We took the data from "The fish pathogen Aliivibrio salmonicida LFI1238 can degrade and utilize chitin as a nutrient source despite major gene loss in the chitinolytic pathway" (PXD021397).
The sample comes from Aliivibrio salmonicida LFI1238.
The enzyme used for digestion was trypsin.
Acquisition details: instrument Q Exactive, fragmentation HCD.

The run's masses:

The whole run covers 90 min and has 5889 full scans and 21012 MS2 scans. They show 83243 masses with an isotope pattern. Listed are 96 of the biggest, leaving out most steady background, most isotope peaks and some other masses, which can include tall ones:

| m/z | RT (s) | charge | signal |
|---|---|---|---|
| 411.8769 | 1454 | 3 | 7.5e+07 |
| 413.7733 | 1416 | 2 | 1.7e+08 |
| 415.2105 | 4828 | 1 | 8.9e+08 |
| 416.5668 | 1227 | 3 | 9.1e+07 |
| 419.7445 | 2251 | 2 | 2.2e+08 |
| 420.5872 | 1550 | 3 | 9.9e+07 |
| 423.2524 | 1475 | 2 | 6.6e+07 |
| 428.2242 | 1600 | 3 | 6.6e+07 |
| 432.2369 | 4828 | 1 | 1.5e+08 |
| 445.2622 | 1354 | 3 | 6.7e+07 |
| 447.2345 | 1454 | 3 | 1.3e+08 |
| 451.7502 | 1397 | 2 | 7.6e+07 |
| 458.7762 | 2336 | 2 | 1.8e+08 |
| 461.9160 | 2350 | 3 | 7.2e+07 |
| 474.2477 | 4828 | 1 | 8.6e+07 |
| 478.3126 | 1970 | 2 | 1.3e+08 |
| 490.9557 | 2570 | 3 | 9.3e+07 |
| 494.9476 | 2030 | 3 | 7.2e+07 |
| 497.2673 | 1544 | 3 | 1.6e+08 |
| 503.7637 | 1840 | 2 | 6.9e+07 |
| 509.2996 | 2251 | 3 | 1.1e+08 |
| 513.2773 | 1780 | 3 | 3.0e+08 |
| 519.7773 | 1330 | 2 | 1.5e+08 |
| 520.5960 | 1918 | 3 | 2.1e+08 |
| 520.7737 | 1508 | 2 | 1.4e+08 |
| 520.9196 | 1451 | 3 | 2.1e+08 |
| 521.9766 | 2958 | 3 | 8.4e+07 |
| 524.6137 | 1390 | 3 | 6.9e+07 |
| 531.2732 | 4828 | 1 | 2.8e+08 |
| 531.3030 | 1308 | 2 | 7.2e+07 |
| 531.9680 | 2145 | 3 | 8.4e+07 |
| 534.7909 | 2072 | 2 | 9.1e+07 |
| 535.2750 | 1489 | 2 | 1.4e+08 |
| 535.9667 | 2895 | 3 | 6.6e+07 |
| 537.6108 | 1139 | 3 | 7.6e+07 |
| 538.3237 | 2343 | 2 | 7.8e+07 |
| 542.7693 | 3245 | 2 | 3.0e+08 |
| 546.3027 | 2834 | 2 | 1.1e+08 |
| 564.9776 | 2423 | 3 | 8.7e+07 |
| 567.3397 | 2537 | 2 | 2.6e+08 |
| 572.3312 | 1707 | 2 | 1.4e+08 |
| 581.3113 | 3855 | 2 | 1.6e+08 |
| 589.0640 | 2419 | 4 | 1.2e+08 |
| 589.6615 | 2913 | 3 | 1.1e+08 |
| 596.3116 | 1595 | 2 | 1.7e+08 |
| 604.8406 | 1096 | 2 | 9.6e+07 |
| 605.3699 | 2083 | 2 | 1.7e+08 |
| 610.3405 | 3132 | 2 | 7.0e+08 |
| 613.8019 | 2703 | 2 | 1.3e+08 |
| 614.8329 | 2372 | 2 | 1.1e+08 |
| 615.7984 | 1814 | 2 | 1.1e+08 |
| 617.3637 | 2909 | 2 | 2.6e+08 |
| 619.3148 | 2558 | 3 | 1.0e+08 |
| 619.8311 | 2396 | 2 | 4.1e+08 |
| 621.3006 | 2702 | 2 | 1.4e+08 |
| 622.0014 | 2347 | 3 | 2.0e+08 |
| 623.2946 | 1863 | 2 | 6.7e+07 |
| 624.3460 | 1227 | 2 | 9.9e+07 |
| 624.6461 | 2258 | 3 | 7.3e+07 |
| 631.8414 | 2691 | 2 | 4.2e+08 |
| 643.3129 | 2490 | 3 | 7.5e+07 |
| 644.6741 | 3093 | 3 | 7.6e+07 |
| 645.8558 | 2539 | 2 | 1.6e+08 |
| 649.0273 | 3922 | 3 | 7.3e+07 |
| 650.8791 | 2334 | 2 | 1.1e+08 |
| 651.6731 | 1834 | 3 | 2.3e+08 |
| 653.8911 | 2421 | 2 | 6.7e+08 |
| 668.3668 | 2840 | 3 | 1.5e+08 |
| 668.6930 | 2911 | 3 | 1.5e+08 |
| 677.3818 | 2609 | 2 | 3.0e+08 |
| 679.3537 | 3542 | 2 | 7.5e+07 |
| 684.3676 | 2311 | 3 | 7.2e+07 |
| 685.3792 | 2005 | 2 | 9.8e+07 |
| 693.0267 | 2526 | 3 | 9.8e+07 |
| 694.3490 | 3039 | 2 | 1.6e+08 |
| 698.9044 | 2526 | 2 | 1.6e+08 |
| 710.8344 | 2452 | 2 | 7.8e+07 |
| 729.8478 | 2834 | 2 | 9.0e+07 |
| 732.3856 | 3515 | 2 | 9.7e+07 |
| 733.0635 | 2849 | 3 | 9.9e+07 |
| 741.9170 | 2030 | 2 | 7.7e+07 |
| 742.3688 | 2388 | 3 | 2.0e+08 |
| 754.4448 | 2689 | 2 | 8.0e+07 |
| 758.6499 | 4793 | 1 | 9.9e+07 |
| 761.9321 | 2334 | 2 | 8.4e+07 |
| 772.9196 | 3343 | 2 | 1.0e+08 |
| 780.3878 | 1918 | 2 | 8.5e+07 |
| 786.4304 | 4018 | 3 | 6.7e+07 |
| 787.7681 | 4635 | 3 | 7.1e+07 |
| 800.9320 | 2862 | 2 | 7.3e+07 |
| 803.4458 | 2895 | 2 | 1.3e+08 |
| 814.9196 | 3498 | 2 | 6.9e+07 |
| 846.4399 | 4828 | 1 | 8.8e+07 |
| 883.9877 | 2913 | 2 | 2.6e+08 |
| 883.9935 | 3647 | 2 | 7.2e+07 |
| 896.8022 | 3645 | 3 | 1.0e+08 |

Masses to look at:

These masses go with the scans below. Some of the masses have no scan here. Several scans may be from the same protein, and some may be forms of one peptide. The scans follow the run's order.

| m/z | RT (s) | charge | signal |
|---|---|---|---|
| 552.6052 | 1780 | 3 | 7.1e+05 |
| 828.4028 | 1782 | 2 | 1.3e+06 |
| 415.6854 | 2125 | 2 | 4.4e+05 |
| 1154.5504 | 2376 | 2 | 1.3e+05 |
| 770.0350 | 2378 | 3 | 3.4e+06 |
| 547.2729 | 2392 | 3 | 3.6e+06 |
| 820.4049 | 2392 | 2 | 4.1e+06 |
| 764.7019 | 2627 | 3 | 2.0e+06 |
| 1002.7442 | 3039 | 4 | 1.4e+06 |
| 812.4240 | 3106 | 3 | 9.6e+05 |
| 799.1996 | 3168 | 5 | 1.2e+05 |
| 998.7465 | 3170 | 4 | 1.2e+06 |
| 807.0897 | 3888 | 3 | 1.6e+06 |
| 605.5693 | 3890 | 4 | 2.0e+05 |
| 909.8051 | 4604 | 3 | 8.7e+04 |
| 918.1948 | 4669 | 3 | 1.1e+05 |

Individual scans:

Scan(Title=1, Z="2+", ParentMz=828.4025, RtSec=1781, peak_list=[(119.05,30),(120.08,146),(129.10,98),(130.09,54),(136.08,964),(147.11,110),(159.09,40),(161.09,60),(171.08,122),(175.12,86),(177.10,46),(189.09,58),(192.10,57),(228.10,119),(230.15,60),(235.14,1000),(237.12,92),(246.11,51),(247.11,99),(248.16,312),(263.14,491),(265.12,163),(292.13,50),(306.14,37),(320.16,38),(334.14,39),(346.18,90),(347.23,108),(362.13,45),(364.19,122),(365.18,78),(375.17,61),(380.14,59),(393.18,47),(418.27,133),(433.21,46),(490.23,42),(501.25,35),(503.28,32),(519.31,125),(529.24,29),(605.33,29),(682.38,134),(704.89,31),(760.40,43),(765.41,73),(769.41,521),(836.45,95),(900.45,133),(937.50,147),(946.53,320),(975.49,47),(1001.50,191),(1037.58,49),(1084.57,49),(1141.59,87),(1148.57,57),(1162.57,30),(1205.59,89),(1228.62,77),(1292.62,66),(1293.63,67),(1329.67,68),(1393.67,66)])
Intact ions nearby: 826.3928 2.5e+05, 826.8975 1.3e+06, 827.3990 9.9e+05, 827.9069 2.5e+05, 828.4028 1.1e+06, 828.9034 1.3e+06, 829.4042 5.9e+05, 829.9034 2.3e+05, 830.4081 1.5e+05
Fragment matches: imm F (120.08) | y(1)-H2O (129.10) | y(1)-NH3 (130.09) | imm Y (136.08) | y(1) (147.11) | TS-CO internal (161.09) | TS-H2O internal (171.08) | TS internal (189.09) | TSG-H2O internal (228.10) | y(2)-H2O (230.15) | a(2) (235.14) | YT-CO internal (237.12) | TSG internal (246.11) | YT-H2O internal (247.11) | y(2) (248.16) | b(2) (263.14) | YT internal (265.12) | SGF internal (292.13) | GFT internal (306.14) | FTA internal (320.16) | b(3)-H2O (346.18) | y(3) (347.23) | b(3) (364.19) | TSGF internal (393.18) | y(4) (418.27) | b(4)-H2O (433.21) | b(5)-H2O (490.23) | y(9)++ (501.25) | y(5) (519.31) | y(6) (682.38) | y(7)-CH4SO (765.41) | y(8)-CH4SO (836.45) | y(8) (900.45) | y(9)-CH4SO (937.50) | y(9) (1001.50) | y(10)-CH4SO (1084.57) | y(11)-CH4SO (1141.59) | y(10) (1148.57) | y(11) (1205.59) | y(12)-CH4SO (1228.62) | y(12) (1292.62) | y(12) M+1 (1293.63) | y(13)-CH4SO (1329.67) | y(13) (1393.67)
Leading candidate: VYTSGFTAM(ox)YTAVTK
Estimated confidence: very high
Protein: Glutathione reductase (gor, B6EP79)

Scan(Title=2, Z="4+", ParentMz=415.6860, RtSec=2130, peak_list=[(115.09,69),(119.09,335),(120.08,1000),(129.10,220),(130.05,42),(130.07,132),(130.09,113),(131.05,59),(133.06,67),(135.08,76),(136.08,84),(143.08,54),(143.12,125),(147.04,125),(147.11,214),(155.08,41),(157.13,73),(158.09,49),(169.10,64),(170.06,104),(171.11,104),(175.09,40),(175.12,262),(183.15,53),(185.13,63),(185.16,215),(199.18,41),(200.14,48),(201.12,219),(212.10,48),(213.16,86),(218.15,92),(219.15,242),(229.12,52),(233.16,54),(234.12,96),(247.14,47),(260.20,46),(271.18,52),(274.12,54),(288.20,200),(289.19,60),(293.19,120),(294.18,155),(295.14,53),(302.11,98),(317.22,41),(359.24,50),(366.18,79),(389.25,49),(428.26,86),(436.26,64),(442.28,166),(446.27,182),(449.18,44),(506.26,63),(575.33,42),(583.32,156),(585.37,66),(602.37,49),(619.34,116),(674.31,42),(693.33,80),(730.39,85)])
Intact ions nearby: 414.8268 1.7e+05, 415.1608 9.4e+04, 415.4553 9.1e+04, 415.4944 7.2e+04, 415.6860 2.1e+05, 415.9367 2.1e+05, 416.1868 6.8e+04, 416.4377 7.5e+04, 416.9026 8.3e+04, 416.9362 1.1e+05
Fragment matches: -
Leading candidate: unidentified

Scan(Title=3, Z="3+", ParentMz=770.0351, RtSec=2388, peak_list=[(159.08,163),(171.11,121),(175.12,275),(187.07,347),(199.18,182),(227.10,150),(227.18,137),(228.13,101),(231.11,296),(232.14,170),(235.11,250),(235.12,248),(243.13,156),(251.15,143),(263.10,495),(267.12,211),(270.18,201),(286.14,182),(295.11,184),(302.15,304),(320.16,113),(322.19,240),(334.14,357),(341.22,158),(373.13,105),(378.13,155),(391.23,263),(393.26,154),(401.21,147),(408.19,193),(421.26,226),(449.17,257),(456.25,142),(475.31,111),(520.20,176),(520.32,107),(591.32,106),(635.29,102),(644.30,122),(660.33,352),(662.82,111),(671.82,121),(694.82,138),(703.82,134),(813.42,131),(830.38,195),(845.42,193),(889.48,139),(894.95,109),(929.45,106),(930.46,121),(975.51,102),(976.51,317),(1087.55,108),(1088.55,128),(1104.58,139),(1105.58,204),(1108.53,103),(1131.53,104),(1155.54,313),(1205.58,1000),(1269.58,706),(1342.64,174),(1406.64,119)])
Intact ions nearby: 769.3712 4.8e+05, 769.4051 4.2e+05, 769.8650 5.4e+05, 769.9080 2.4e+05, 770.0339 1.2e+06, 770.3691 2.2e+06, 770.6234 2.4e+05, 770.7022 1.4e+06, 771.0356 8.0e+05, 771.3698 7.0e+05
Fragment matches: a(2) (159.08) | y(1) (175.12) | b(2) (187.07) | AVV internal (270.18) | DAV internal (286.14) | AIH internal (322.19) | b(3) (334.14) | AVVA internal (341.22) | DFD internal (378.13) | VAIH internal (421.26) | b(4) (449.17) | b(5) (520.20) | y(11)++ (635.29) | y(12)-CH4SO++ (671.82) | y(12)-H2O++ (694.82) | y(12)++ (703.82) | y(15)-CH4SO++ (813.42) | y(15)++ (845.42) | y(16)++ (894.95) | y(17)++ (930.46) | y(10)-CH4SO (1108.53) | y(11)-CH4SO (1205.58) | y(11) (1269.58) | y(12)-CH4SO (1342.64) | y(12) (1406.64)
Leading candidate: ADFDAVVAIHPTGSEEFVTM(ox)R
Estimated confidence: high
Protein: Glutathione reductase (gor, B6EP79)

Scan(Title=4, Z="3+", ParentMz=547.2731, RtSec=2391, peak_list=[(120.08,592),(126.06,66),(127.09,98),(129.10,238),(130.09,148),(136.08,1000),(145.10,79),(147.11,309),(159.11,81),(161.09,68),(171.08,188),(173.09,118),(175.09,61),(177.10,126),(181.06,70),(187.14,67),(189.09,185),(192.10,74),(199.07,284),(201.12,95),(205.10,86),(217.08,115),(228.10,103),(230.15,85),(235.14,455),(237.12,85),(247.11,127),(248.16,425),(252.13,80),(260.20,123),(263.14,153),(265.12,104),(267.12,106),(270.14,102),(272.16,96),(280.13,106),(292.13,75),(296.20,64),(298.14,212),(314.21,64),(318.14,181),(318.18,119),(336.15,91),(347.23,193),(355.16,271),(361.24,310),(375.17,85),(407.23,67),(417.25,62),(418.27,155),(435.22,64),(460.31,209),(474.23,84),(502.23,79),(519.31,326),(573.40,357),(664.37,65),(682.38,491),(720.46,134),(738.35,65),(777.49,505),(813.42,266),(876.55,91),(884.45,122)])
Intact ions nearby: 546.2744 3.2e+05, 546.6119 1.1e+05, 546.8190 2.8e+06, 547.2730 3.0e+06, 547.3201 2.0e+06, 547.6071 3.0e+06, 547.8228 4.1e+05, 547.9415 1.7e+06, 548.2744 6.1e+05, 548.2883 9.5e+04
Compared with scan 1, the neutral mass is about 15.99 Da lighter. Shared peaks include that scan's b(2), y(1), y(2), y(3), y(4), y(5) and y(6). Moved by the same mass: scan 1's y(8) to 884.45.
Fragment matches: imm F (120.08) | y(1)-H2O (129.10) | y(1)-NH3 (130.09) | imm Y (136.08) | TA-CO internal (145.10) | y(1) (147.11) | TS-CO internal (161.09) | TS-H2O internal (171.08) | TA internal (173.09) | GF-CO internal (177.10) | TS internal (189.09) | y(4)-NH3++ (201.12) | GF internal (205.10) | y(2)-H2O (230.15) | a(2) (235.14) | YT-CO internal (237.12) | YT-H2O internal (247.11) | y(2) (248.16) | b(2) (263.14) | YT internal (265.12) | TAV internal (272.16) | SGF internal (292.13) | YTA-H2O internal (318.14) | YTA internal (336.15) | y(3) (347.23) | y(4) (418.27) | YTAV internal (435.22) | y(5) (519.31) | y(6)-H2O (664.37) | y(6) (682.38) | b(7)-H2O (738.35) | y(7) (813.42) | y(8) (884.45)
Leading candidate: VYTSGFTAMYTAVTK
Estimated confidence: very high
Protein: Glutathione reductase (gor, B6EP79)
Probably mixed in: ESVGFLVTIK/2 at m/z 546.82, with b(2) (217.08) | y(2) (260.20) | y(3) (361.24) | y(4) (460.31) | y(5) (573.40) | y(6) (720.46) | y(7) (777.49) | y(8) (876.55)

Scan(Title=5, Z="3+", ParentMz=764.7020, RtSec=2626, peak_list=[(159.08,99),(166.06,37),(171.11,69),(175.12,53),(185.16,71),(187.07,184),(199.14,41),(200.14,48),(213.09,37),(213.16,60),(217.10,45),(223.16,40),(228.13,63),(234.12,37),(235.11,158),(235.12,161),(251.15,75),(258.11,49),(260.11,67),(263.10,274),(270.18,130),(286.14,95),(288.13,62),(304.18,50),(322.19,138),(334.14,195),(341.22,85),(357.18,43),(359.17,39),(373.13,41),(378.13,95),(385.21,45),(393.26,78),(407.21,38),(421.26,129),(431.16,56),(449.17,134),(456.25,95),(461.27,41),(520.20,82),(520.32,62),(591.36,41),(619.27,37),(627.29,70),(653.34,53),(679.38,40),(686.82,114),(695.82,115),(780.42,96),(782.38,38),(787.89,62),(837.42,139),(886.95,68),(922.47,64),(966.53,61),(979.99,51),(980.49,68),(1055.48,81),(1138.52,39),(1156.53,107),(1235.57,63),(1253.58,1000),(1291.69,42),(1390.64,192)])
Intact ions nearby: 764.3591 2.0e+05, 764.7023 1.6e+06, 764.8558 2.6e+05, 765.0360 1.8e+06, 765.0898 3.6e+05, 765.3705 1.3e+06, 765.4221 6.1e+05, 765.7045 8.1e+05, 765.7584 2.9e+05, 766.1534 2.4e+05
Compared with scan 3, this peptide measures about 16.00 Da lighter. Shared peaks include that scan's b(2), b(3), b(4), b(5) and y(1). Shifted by that mass, divided by the ion's charge: scan 3's y(11) to 1253.58, y(11)++ to 627.29, y(12) to 1390.64, y(12)++ to 695.82, y(15)++ to 837.42.
Fragment matches: a(2) (159.08) | AV internal (171.11) | y(1) (175.12) | b(2) (187.07) | VV internal (199.14) | IH-CO internal (223.16) | DF-CO internal (235.11) | HP internal (235.12) | IH internal (251.15) | DF internal (263.10) | AVV internal (270.18) | DAV internal (286.14) | AIH internal (322.19) | b(3) (334.14) | AVVA internal (341.22) | DFD internal (378.13) | DAVV internal (385.21) | y(3) (407.21) | VAIH internal (421.26) | b(4)-H2O (431.16) | b(4) (449.17) | b(5) (520.20) | b(6) (619.27) | y(11)++ (627.29) | y(5) (653.34) | y(12)-H2O++ (686.82) | y(12)++ (695.82) | y(6) (782.38) | y(14)++ (787.89) | y(15)++ (837.42) | y(16)++ (886.95) | y(17)++ (922.47) | y(18)++ (979.99) | y(18)++ M+1 (980.49) | y(9) (1055.48) | y(10)-H2O (1138.52) | y(10) (1156.53) | y(11)-H2O (1235.57) | y(11) (1253.58) | y(12) (1390.64)
Leading candidate: ADFDAVVAIHPTGSEEFVTMR
Estimated confidence: very high
Protein: Glutathione reductase (gor, B6EP79)
Probably mixed in: VGAFTLVAKDPEVSVTAFSQVK/3 at m/z 765.09, with b(3) (228.13) | y(4) (461.27) | y(6) (679.38) | y(7) (780.42) | y(9) (966.53) | y(12) (1291.69)

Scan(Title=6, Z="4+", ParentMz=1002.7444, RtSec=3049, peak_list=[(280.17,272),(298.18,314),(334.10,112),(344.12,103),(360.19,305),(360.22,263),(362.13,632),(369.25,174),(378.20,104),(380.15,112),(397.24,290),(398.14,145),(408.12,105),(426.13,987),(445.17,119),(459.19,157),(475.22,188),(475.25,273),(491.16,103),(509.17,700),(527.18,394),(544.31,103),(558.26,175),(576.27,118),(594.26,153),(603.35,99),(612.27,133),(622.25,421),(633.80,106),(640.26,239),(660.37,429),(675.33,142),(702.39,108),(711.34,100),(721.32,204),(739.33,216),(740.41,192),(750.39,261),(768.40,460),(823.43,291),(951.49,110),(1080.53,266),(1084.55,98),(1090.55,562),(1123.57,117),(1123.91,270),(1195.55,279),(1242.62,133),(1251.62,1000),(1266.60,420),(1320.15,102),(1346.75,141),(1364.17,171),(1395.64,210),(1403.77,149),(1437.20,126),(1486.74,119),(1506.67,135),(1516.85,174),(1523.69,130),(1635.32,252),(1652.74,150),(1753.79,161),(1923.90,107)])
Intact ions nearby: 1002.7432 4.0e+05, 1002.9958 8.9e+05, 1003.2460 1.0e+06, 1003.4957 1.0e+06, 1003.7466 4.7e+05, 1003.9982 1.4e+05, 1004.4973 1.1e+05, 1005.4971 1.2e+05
Fragment matches: VPT-H2O internal (280.17) | VPT internal (298.18) | YTL-H2O internal (360.19) | y(3) (360.22) | b(3)-CH4SO (362.13) | YTL internal (378.20) | DYT internal (380.15) | VPTV internal (397.24) | a(3) (398.14) | b(3)-H2O (408.12) | b(3) (426.13) | y(4) (475.25) | b(4)-H2O (509.17) | b(4) (527.18) | PTVVF internal (544.31) | b(5)-CH4SO (576.27) | y(5) (603.35) | a(5) (612.27) | b(5)-H2O (622.25) | y(11)++ (633.80) | b(5) (640.26) | y(6) (660.37) | b(6)-CH4SO (675.33) | a(6) (711.34) | b(6)-H2O (721.32) | b(6) (739.33) | y(7) (823.43) | y(8) (951.49) | y(9) (1080.53) | y(30)+++ (1090.55) | y(31)+++ (1123.57) | y(31)+++ M+1 (1123.91) | y(10) (1195.55) | y(23)-H2O++ (1242.62) | y(23)++ (1251.62) | y(11) (1266.60) | y(24)++ (1320.15) | y(12) (1395.64) | y(26)++ (1437.20) | y(27)++ (1486.74) | y(13)-NH3 (1506.67) | y(13) (1523.69) | y(30)++ (1635.32) | y(14) (1652.74) | y(15) (1753.79) | y(17) (1923.90)
Leading candidate: M(ox)DYTLVPTVVFSHPPIGTIGLTEQEADEQYGKDNVK
Estimated confidence: very high
Protein: Glutathione reductase (gor, B6EP79)

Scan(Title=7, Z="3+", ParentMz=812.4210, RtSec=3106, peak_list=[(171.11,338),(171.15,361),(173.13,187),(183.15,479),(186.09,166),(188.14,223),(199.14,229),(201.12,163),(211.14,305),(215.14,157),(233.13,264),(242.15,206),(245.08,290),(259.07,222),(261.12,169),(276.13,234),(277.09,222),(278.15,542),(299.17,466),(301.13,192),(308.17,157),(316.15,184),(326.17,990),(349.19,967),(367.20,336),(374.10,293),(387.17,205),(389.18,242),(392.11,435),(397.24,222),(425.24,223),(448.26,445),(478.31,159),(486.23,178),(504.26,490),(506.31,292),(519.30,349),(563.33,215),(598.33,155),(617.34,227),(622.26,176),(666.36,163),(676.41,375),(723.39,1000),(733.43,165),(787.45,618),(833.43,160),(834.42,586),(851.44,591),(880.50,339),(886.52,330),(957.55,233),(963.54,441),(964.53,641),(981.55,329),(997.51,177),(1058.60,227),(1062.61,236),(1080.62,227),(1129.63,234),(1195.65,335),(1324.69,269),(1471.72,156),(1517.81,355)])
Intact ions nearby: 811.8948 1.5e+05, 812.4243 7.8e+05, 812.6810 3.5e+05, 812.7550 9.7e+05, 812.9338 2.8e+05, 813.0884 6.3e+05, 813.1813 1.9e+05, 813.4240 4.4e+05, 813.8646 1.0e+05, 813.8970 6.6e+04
Fragment matches: GL internal (171.11) | a(2) (171.15) | TV-CO internal (173.13) | QG internal (186.09) | b(2) (199.14) | TV internal (201.12) | IQ internal (242.15) | DE internal (245.08) | EM(ox)-H2O internal (259.07) | y(2)-NH3 (261.12) | GFA internal (276.13) | EM(ox) internal (277.09) | y(2) (278.15) | IQG internal (299.17) | GLH internal (308.17) | TVD internal (316.15) | y(3) (349.19) | DEM(ox)-H2O internal (374.10) | M(ox)IQ internal (389.18) | DEM(ox) internal (392.11) | y(4) (448.26) | a(5) (478.31) | b(5) (506.31) | y(5) (519.30) | b(6) (563.33) | b(12)++ (598.33) | y(6) (666.36) | b(7) (676.41) | y(7) (723.39) | b(8) (733.43) | y(8)-NH3 (834.42) | y(8) (851.44) | b(9) (880.50) | b(10)-H2O (963.54) | y(9) (964.53) | b(10) (981.55) | b(11)-H2O (1062.61) | b(11) (1080.62) | b(12) (1195.65) | b(13) (1324.69) | b(14) (1471.72)
Leading candidate: VVGLHGIGFTVDEM(ox)IQGFAVAMK
Estimated confidence: very high
Protein: Glutathione reductase (gor, B6EP79)

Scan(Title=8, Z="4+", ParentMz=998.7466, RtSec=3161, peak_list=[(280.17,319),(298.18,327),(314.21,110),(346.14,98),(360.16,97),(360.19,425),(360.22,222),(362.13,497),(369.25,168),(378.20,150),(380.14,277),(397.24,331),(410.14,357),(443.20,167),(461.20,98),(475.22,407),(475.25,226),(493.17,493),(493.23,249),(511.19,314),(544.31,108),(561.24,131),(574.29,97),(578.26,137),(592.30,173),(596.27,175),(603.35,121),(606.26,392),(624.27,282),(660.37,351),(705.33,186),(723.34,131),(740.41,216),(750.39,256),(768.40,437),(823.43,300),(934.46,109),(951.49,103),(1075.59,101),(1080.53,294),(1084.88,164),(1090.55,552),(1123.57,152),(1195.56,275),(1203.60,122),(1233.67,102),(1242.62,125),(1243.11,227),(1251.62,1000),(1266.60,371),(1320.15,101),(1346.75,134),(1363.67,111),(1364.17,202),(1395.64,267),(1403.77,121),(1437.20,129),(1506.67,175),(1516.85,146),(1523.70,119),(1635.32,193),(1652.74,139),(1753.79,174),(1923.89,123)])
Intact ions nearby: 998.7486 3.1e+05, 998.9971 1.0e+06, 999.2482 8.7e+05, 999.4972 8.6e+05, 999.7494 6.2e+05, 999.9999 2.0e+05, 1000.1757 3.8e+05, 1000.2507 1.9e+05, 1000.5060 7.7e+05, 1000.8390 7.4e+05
Against scan 6, the neutral mass is about 15.99 Da lighter. Recurring here: scan 6's y(15), y(17), y(23)++, y(24)++, y(26)++, y(30)++, y(30)+++ and y(31)+++. Shifted by that mass: that scan's b(3) to 410.14, b(4) to 511.19, b(5) to 624.27, b(6) to 723.34.
Fragment matches: VPT-H2O internal (280.17) | VPT internal (298.18) | TLV internal (314.21) | YTL-H2O internal (360.19) | y(3) (360.22) | DYT-H2O internal (362.13) | YTL internal (378.20) | DYT internal (380.14) | VPTV internal (397.24) | b(3) (410.14) | y(4) (475.25) | b(4)-H2O (493.17) | DYTL internal (493.23) | b(4) (511.19) | PTVVF internal (544.31) | a(5) (596.27) | y(5) (603.35) | b(5)-H2O (606.26) | b(5) (624.27) | y(6) (660.37) | b(6)-H2O (705.33) | b(6) (723.34) | y(7) (823.43) | y(8)-NH3 (934.46) | y(8) (951.49) | y(9) (1080.53) | y(30)+++ (1090.55) | y(31)+++ (1123.57) | y(10) (1195.56) | y(23)-H2O++ (1242.62) | y(23)-NH3++ (1243.11) | y(23)++ (1251.62) | y(11) (1266.60) | y(24)++ (1320.15) | y(12) (1395.64) | y(26)++ (1437.20) | y(13)-NH3 (1506.67) | y(13) (1523.70) | y(30)++ (1635.32) | y(14) (1652.74) | y(15) (1753.79) | y(17) (1923.89)
Leading candidate: MDYTLVPTVVFSHPPIGTIGLTEQEADEQYGKDNVK
Estimated confidence: very high
Protein: Glutathione reductase (gor, B6EP79)

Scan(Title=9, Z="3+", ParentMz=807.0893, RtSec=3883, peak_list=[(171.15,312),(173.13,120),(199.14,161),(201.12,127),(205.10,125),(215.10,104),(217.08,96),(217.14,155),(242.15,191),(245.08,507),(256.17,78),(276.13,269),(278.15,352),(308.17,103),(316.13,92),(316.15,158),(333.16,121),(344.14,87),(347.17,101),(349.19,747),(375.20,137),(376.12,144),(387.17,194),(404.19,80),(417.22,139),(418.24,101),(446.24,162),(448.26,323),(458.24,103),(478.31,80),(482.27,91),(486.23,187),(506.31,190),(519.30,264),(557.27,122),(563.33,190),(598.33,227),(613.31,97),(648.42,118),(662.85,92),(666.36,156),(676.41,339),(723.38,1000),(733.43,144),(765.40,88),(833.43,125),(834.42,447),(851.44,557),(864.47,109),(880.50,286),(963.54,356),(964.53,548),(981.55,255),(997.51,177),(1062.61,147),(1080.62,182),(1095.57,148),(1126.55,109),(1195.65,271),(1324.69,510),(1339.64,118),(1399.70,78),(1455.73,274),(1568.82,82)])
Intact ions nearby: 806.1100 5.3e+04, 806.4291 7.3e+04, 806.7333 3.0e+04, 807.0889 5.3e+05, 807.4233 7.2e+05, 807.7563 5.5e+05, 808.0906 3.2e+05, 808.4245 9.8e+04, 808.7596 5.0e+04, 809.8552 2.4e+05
Relative to scan 7, the neutral mass is about 16.00 Da lighter. Recurring here: that scan's y(2), y(3), y(4), y(5), y(6), y(7), y(8) and y(9). Shifted by that mass: scan 7's b(14) to 1455.73.
Fragment matches: a(2) (171.15) | TV-CO internal (173.13) | b(2) (199.14) | TV internal (201.12) | GF internal (205.10) | VD internal (215.10) | DE-CO internal (217.08) | IQ internal (242.15) | DE internal (245.08) | b(3) (256.17) | GFA internal (276.13) | y(2) (278.15) | GLH internal (308.17) | TVD internal (316.15) | QGF internal (333.16) | VDE internal (344.14) | y(3) (349.19) | GIGF internal (375.20) | DEM internal (376.12) | QGFA internal (404.19) | IQGF internal (446.24) | y(4) (448.26) | a(5) (478.31) | b(10)-H2O++ (482.27) | b(5) (506.31) | y(5) (519.30) | b(6) (563.33) | b(12)++ (598.33) | a(7) (648.42) | b(13)++ (662.85) | y(6) (666.36) | b(7) (676.41) | y(7) (723.38) | b(8) (733.43) | y(8)-NH3 (834.42) | y(8) (851.44) | b(9) (880.50) | b(10)-H2O (963.54) | y(9) (964.53) | b(10) (981.55) | b(11)-H2O (1062.61) | b(11) (1080.62) | y(10) (1095.57) | b(12) (1195.65) | b(13) (1324.69) | y(12) (1339.64) | b(14) (1455.73) | b(15) (1568.82)
Leading candidate: VVGLHGIGFTVDEMIQGFAVAMK
Estimated confidence: very high
Protein: Glutathione reductase (gor, B6EP79)

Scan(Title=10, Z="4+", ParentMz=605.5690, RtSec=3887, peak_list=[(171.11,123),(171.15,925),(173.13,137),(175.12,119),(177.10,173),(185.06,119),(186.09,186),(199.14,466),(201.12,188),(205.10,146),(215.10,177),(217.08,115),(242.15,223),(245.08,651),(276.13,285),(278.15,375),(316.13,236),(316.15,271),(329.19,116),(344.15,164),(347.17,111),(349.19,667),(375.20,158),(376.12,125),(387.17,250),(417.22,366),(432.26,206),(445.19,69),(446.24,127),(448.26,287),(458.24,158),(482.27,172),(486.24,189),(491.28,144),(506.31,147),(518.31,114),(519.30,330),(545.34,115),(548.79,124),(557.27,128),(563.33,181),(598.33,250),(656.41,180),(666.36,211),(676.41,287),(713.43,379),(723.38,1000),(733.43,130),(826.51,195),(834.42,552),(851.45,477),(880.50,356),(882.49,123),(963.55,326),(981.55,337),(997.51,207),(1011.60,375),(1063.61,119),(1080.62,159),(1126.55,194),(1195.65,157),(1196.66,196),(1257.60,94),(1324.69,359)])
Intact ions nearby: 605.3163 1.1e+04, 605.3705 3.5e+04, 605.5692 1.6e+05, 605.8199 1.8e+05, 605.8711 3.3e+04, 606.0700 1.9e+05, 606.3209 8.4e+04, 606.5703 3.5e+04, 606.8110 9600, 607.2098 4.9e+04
The same neutral mass as scan 9, at another charge and at about the same time. Recurring here: scan 9's b(13), y(2), y(3), y(4), y(5), y(6), y(7) and y(8).
Fragment matches: GL internal (171.11) | a(2) (171.15) | TV-CO internal (173.13) | GF-CO internal (177.10) | QG internal (186.09) | b(2) (199.14) | TV internal (201.12) | GF internal (205.10) | VD internal (215.10) | DE-CO internal (217.08) | IQ internal (242.15) | DE internal (245.08) | GFA internal (276.13) | y(2) (278.15) | TVD internal (316.15) | VDE internal (344.15) | y(3) (349.19) | GIGF internal (375.20) | DEM internal (376.12) | TVDE internal (445.19) | IQGF internal (446.24) | y(4) (448.26) | b(10)-H2O++ (482.27) | b(10)++ (491.28) | b(5) (506.31) | y(5) (519.30) | b(6) (563.33) | b(12)++ (598.33) | y(6) (666.36) | b(7) (676.41) | y(7) (723.38) | b(8) (733.43) | y(8)-NH3 (834.42) | y(8) (851.45) | b(9) (880.50) | b(10)-H2O (963.55) | b(10) (981.55) | b(11) (1080.62) | b(12) (1195.65) | b(13) (1324.69)
Leading candidate: VVGLHGIGFTVDEMIQGFAVAMK
Estimated confidence: very high
Protein: Glutathione reductase (gor, B6EP79)

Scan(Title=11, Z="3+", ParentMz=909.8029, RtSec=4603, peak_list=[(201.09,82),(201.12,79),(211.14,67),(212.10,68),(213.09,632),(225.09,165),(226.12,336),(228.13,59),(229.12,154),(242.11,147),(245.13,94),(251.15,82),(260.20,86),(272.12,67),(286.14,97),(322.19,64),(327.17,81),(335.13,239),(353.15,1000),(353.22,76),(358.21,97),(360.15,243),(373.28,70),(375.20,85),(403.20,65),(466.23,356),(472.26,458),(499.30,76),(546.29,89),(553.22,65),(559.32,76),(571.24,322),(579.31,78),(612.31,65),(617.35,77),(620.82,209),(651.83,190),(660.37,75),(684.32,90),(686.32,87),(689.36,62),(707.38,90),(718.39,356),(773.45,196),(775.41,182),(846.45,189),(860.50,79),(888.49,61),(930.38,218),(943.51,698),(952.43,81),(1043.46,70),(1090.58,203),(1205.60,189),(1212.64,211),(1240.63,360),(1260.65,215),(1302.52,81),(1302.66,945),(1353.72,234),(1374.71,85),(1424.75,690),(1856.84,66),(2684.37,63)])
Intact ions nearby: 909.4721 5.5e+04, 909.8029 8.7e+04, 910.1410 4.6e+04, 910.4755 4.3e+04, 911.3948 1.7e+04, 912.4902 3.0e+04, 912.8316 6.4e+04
Fragment matches: -
Leading candidate: unassigned

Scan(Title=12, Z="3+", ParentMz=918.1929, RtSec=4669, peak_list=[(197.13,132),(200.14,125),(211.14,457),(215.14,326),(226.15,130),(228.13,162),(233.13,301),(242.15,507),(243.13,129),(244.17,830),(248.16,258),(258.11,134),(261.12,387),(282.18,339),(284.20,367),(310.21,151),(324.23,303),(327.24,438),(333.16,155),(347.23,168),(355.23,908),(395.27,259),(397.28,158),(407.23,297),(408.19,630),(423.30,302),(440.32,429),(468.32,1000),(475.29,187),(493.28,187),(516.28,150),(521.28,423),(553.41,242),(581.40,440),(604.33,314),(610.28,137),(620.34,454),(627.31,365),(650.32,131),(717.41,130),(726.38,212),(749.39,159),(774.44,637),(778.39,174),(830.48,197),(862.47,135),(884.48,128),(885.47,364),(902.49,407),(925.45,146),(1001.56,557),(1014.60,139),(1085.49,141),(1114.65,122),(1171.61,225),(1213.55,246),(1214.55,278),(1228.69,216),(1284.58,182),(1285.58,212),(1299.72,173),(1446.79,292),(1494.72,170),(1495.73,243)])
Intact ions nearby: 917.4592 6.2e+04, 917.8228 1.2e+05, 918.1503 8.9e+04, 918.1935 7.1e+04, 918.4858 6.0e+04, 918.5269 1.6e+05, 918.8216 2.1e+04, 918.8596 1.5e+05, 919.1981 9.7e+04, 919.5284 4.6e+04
Fragment matches: b(3) (242.15) | y(2) (248.16) | IGI internal (284.20) | LLP internal (324.23) | a(4) (327.24) | FAN internal (333.16) | y(3) (347.23) | b(4) (355.23) | IGIL internal (397.28) | a(5) (440.32) | b(5) (468.32) | y(4) (475.29) | a(6) (553.41) | b(6) (581.40) | y(5) (604.33) | PSLSNQ internal (627.31) | y(6) (717.41) | y(7) (774.44) | y(8)-H2O (884.48) | y(8)-NH3 (885.47) | y(8) (902.49) | y(9) (1001.56) | y(10) (1114.65) | y(11) (1228.69) | y(12) (1299.72) | y(13) (1446.79)
Leading candidate: AIGILLPSLSNQVFANLVQGIEQVTK
Estimated confidence: very high
Protein: HTH-type transcriptional regulator GntR (Gluconate utilization system Gnt-I transcriptional repressor) (gntR, B6ERT8)
Probably mixed in: EIPYFIVPILAPIAGAC(cam)FGGWAYPK/3 at m/z 917.49, with b(2) (243.13) | y(2) (244.17) | y(3) (407.23) | b(5) (650.32) | y(7) (778.39) | b(7) (862.47) | y(8) (925.45) | y(9) (1085.49) | y(11) (1213.55) | y(12) (1284.58) | y(14) (1494.72)

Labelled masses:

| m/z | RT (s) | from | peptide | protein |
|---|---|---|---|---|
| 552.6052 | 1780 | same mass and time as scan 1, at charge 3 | VYTSGFTAM(ox)YTAVTK | gor |
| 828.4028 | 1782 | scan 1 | VYTSGFTAM(ox)YTAVTK | gor |
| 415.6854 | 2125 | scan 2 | unknown | - |
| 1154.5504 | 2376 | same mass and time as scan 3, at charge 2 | ADFDAVVAIHPTGSEEFVTM(ox)R | gor |
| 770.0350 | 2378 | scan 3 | ADFDAVVAIHPTGSEEFVTM(ox)R | gor |
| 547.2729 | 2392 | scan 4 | VYTSGFTAMYTAVTK | gor |
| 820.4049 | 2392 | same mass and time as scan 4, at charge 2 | VYTSGFTAMYTAVTK | gor |
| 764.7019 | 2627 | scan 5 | ADFDAVVAIHPTGSEEFVTMR | gor |
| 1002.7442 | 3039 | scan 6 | M(ox)DYTLVPTVVFSHPPIGTIGLTEQEADEQYGKDNVK | gor |
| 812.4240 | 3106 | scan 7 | VVGLHGIGFTVDEM(ox)IQGFAVAMK | gor |
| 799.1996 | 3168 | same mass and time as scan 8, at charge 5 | MDYTLVPTVVFSHPPIGTIGLTEQEADEQYGKDNVK | gor |
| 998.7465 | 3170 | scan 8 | MDYTLVPTVVFSHPPIGTIGLTEQEADEQYGKDNVK | gor |
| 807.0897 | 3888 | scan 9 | VVGLHGIGFTVDEMIQGFAVAMK | gor |
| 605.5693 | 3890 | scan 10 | VVGLHGIGFTVDEMIQGFAVAMK | gor |
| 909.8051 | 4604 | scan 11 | unknown | - |
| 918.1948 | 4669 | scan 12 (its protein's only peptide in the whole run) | AIGILLPSLSNQVFANLVQGIEQVTK | gntR (rests on one peptide) |

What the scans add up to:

- Scans 1, 3, 4, 5, 6, 7, 8, 9 and 10: 4 peptides of Glutathione reductase (gor, B6EP79). These scans cover residues 335-385, 403-425 and 431-451 of its 451 residues.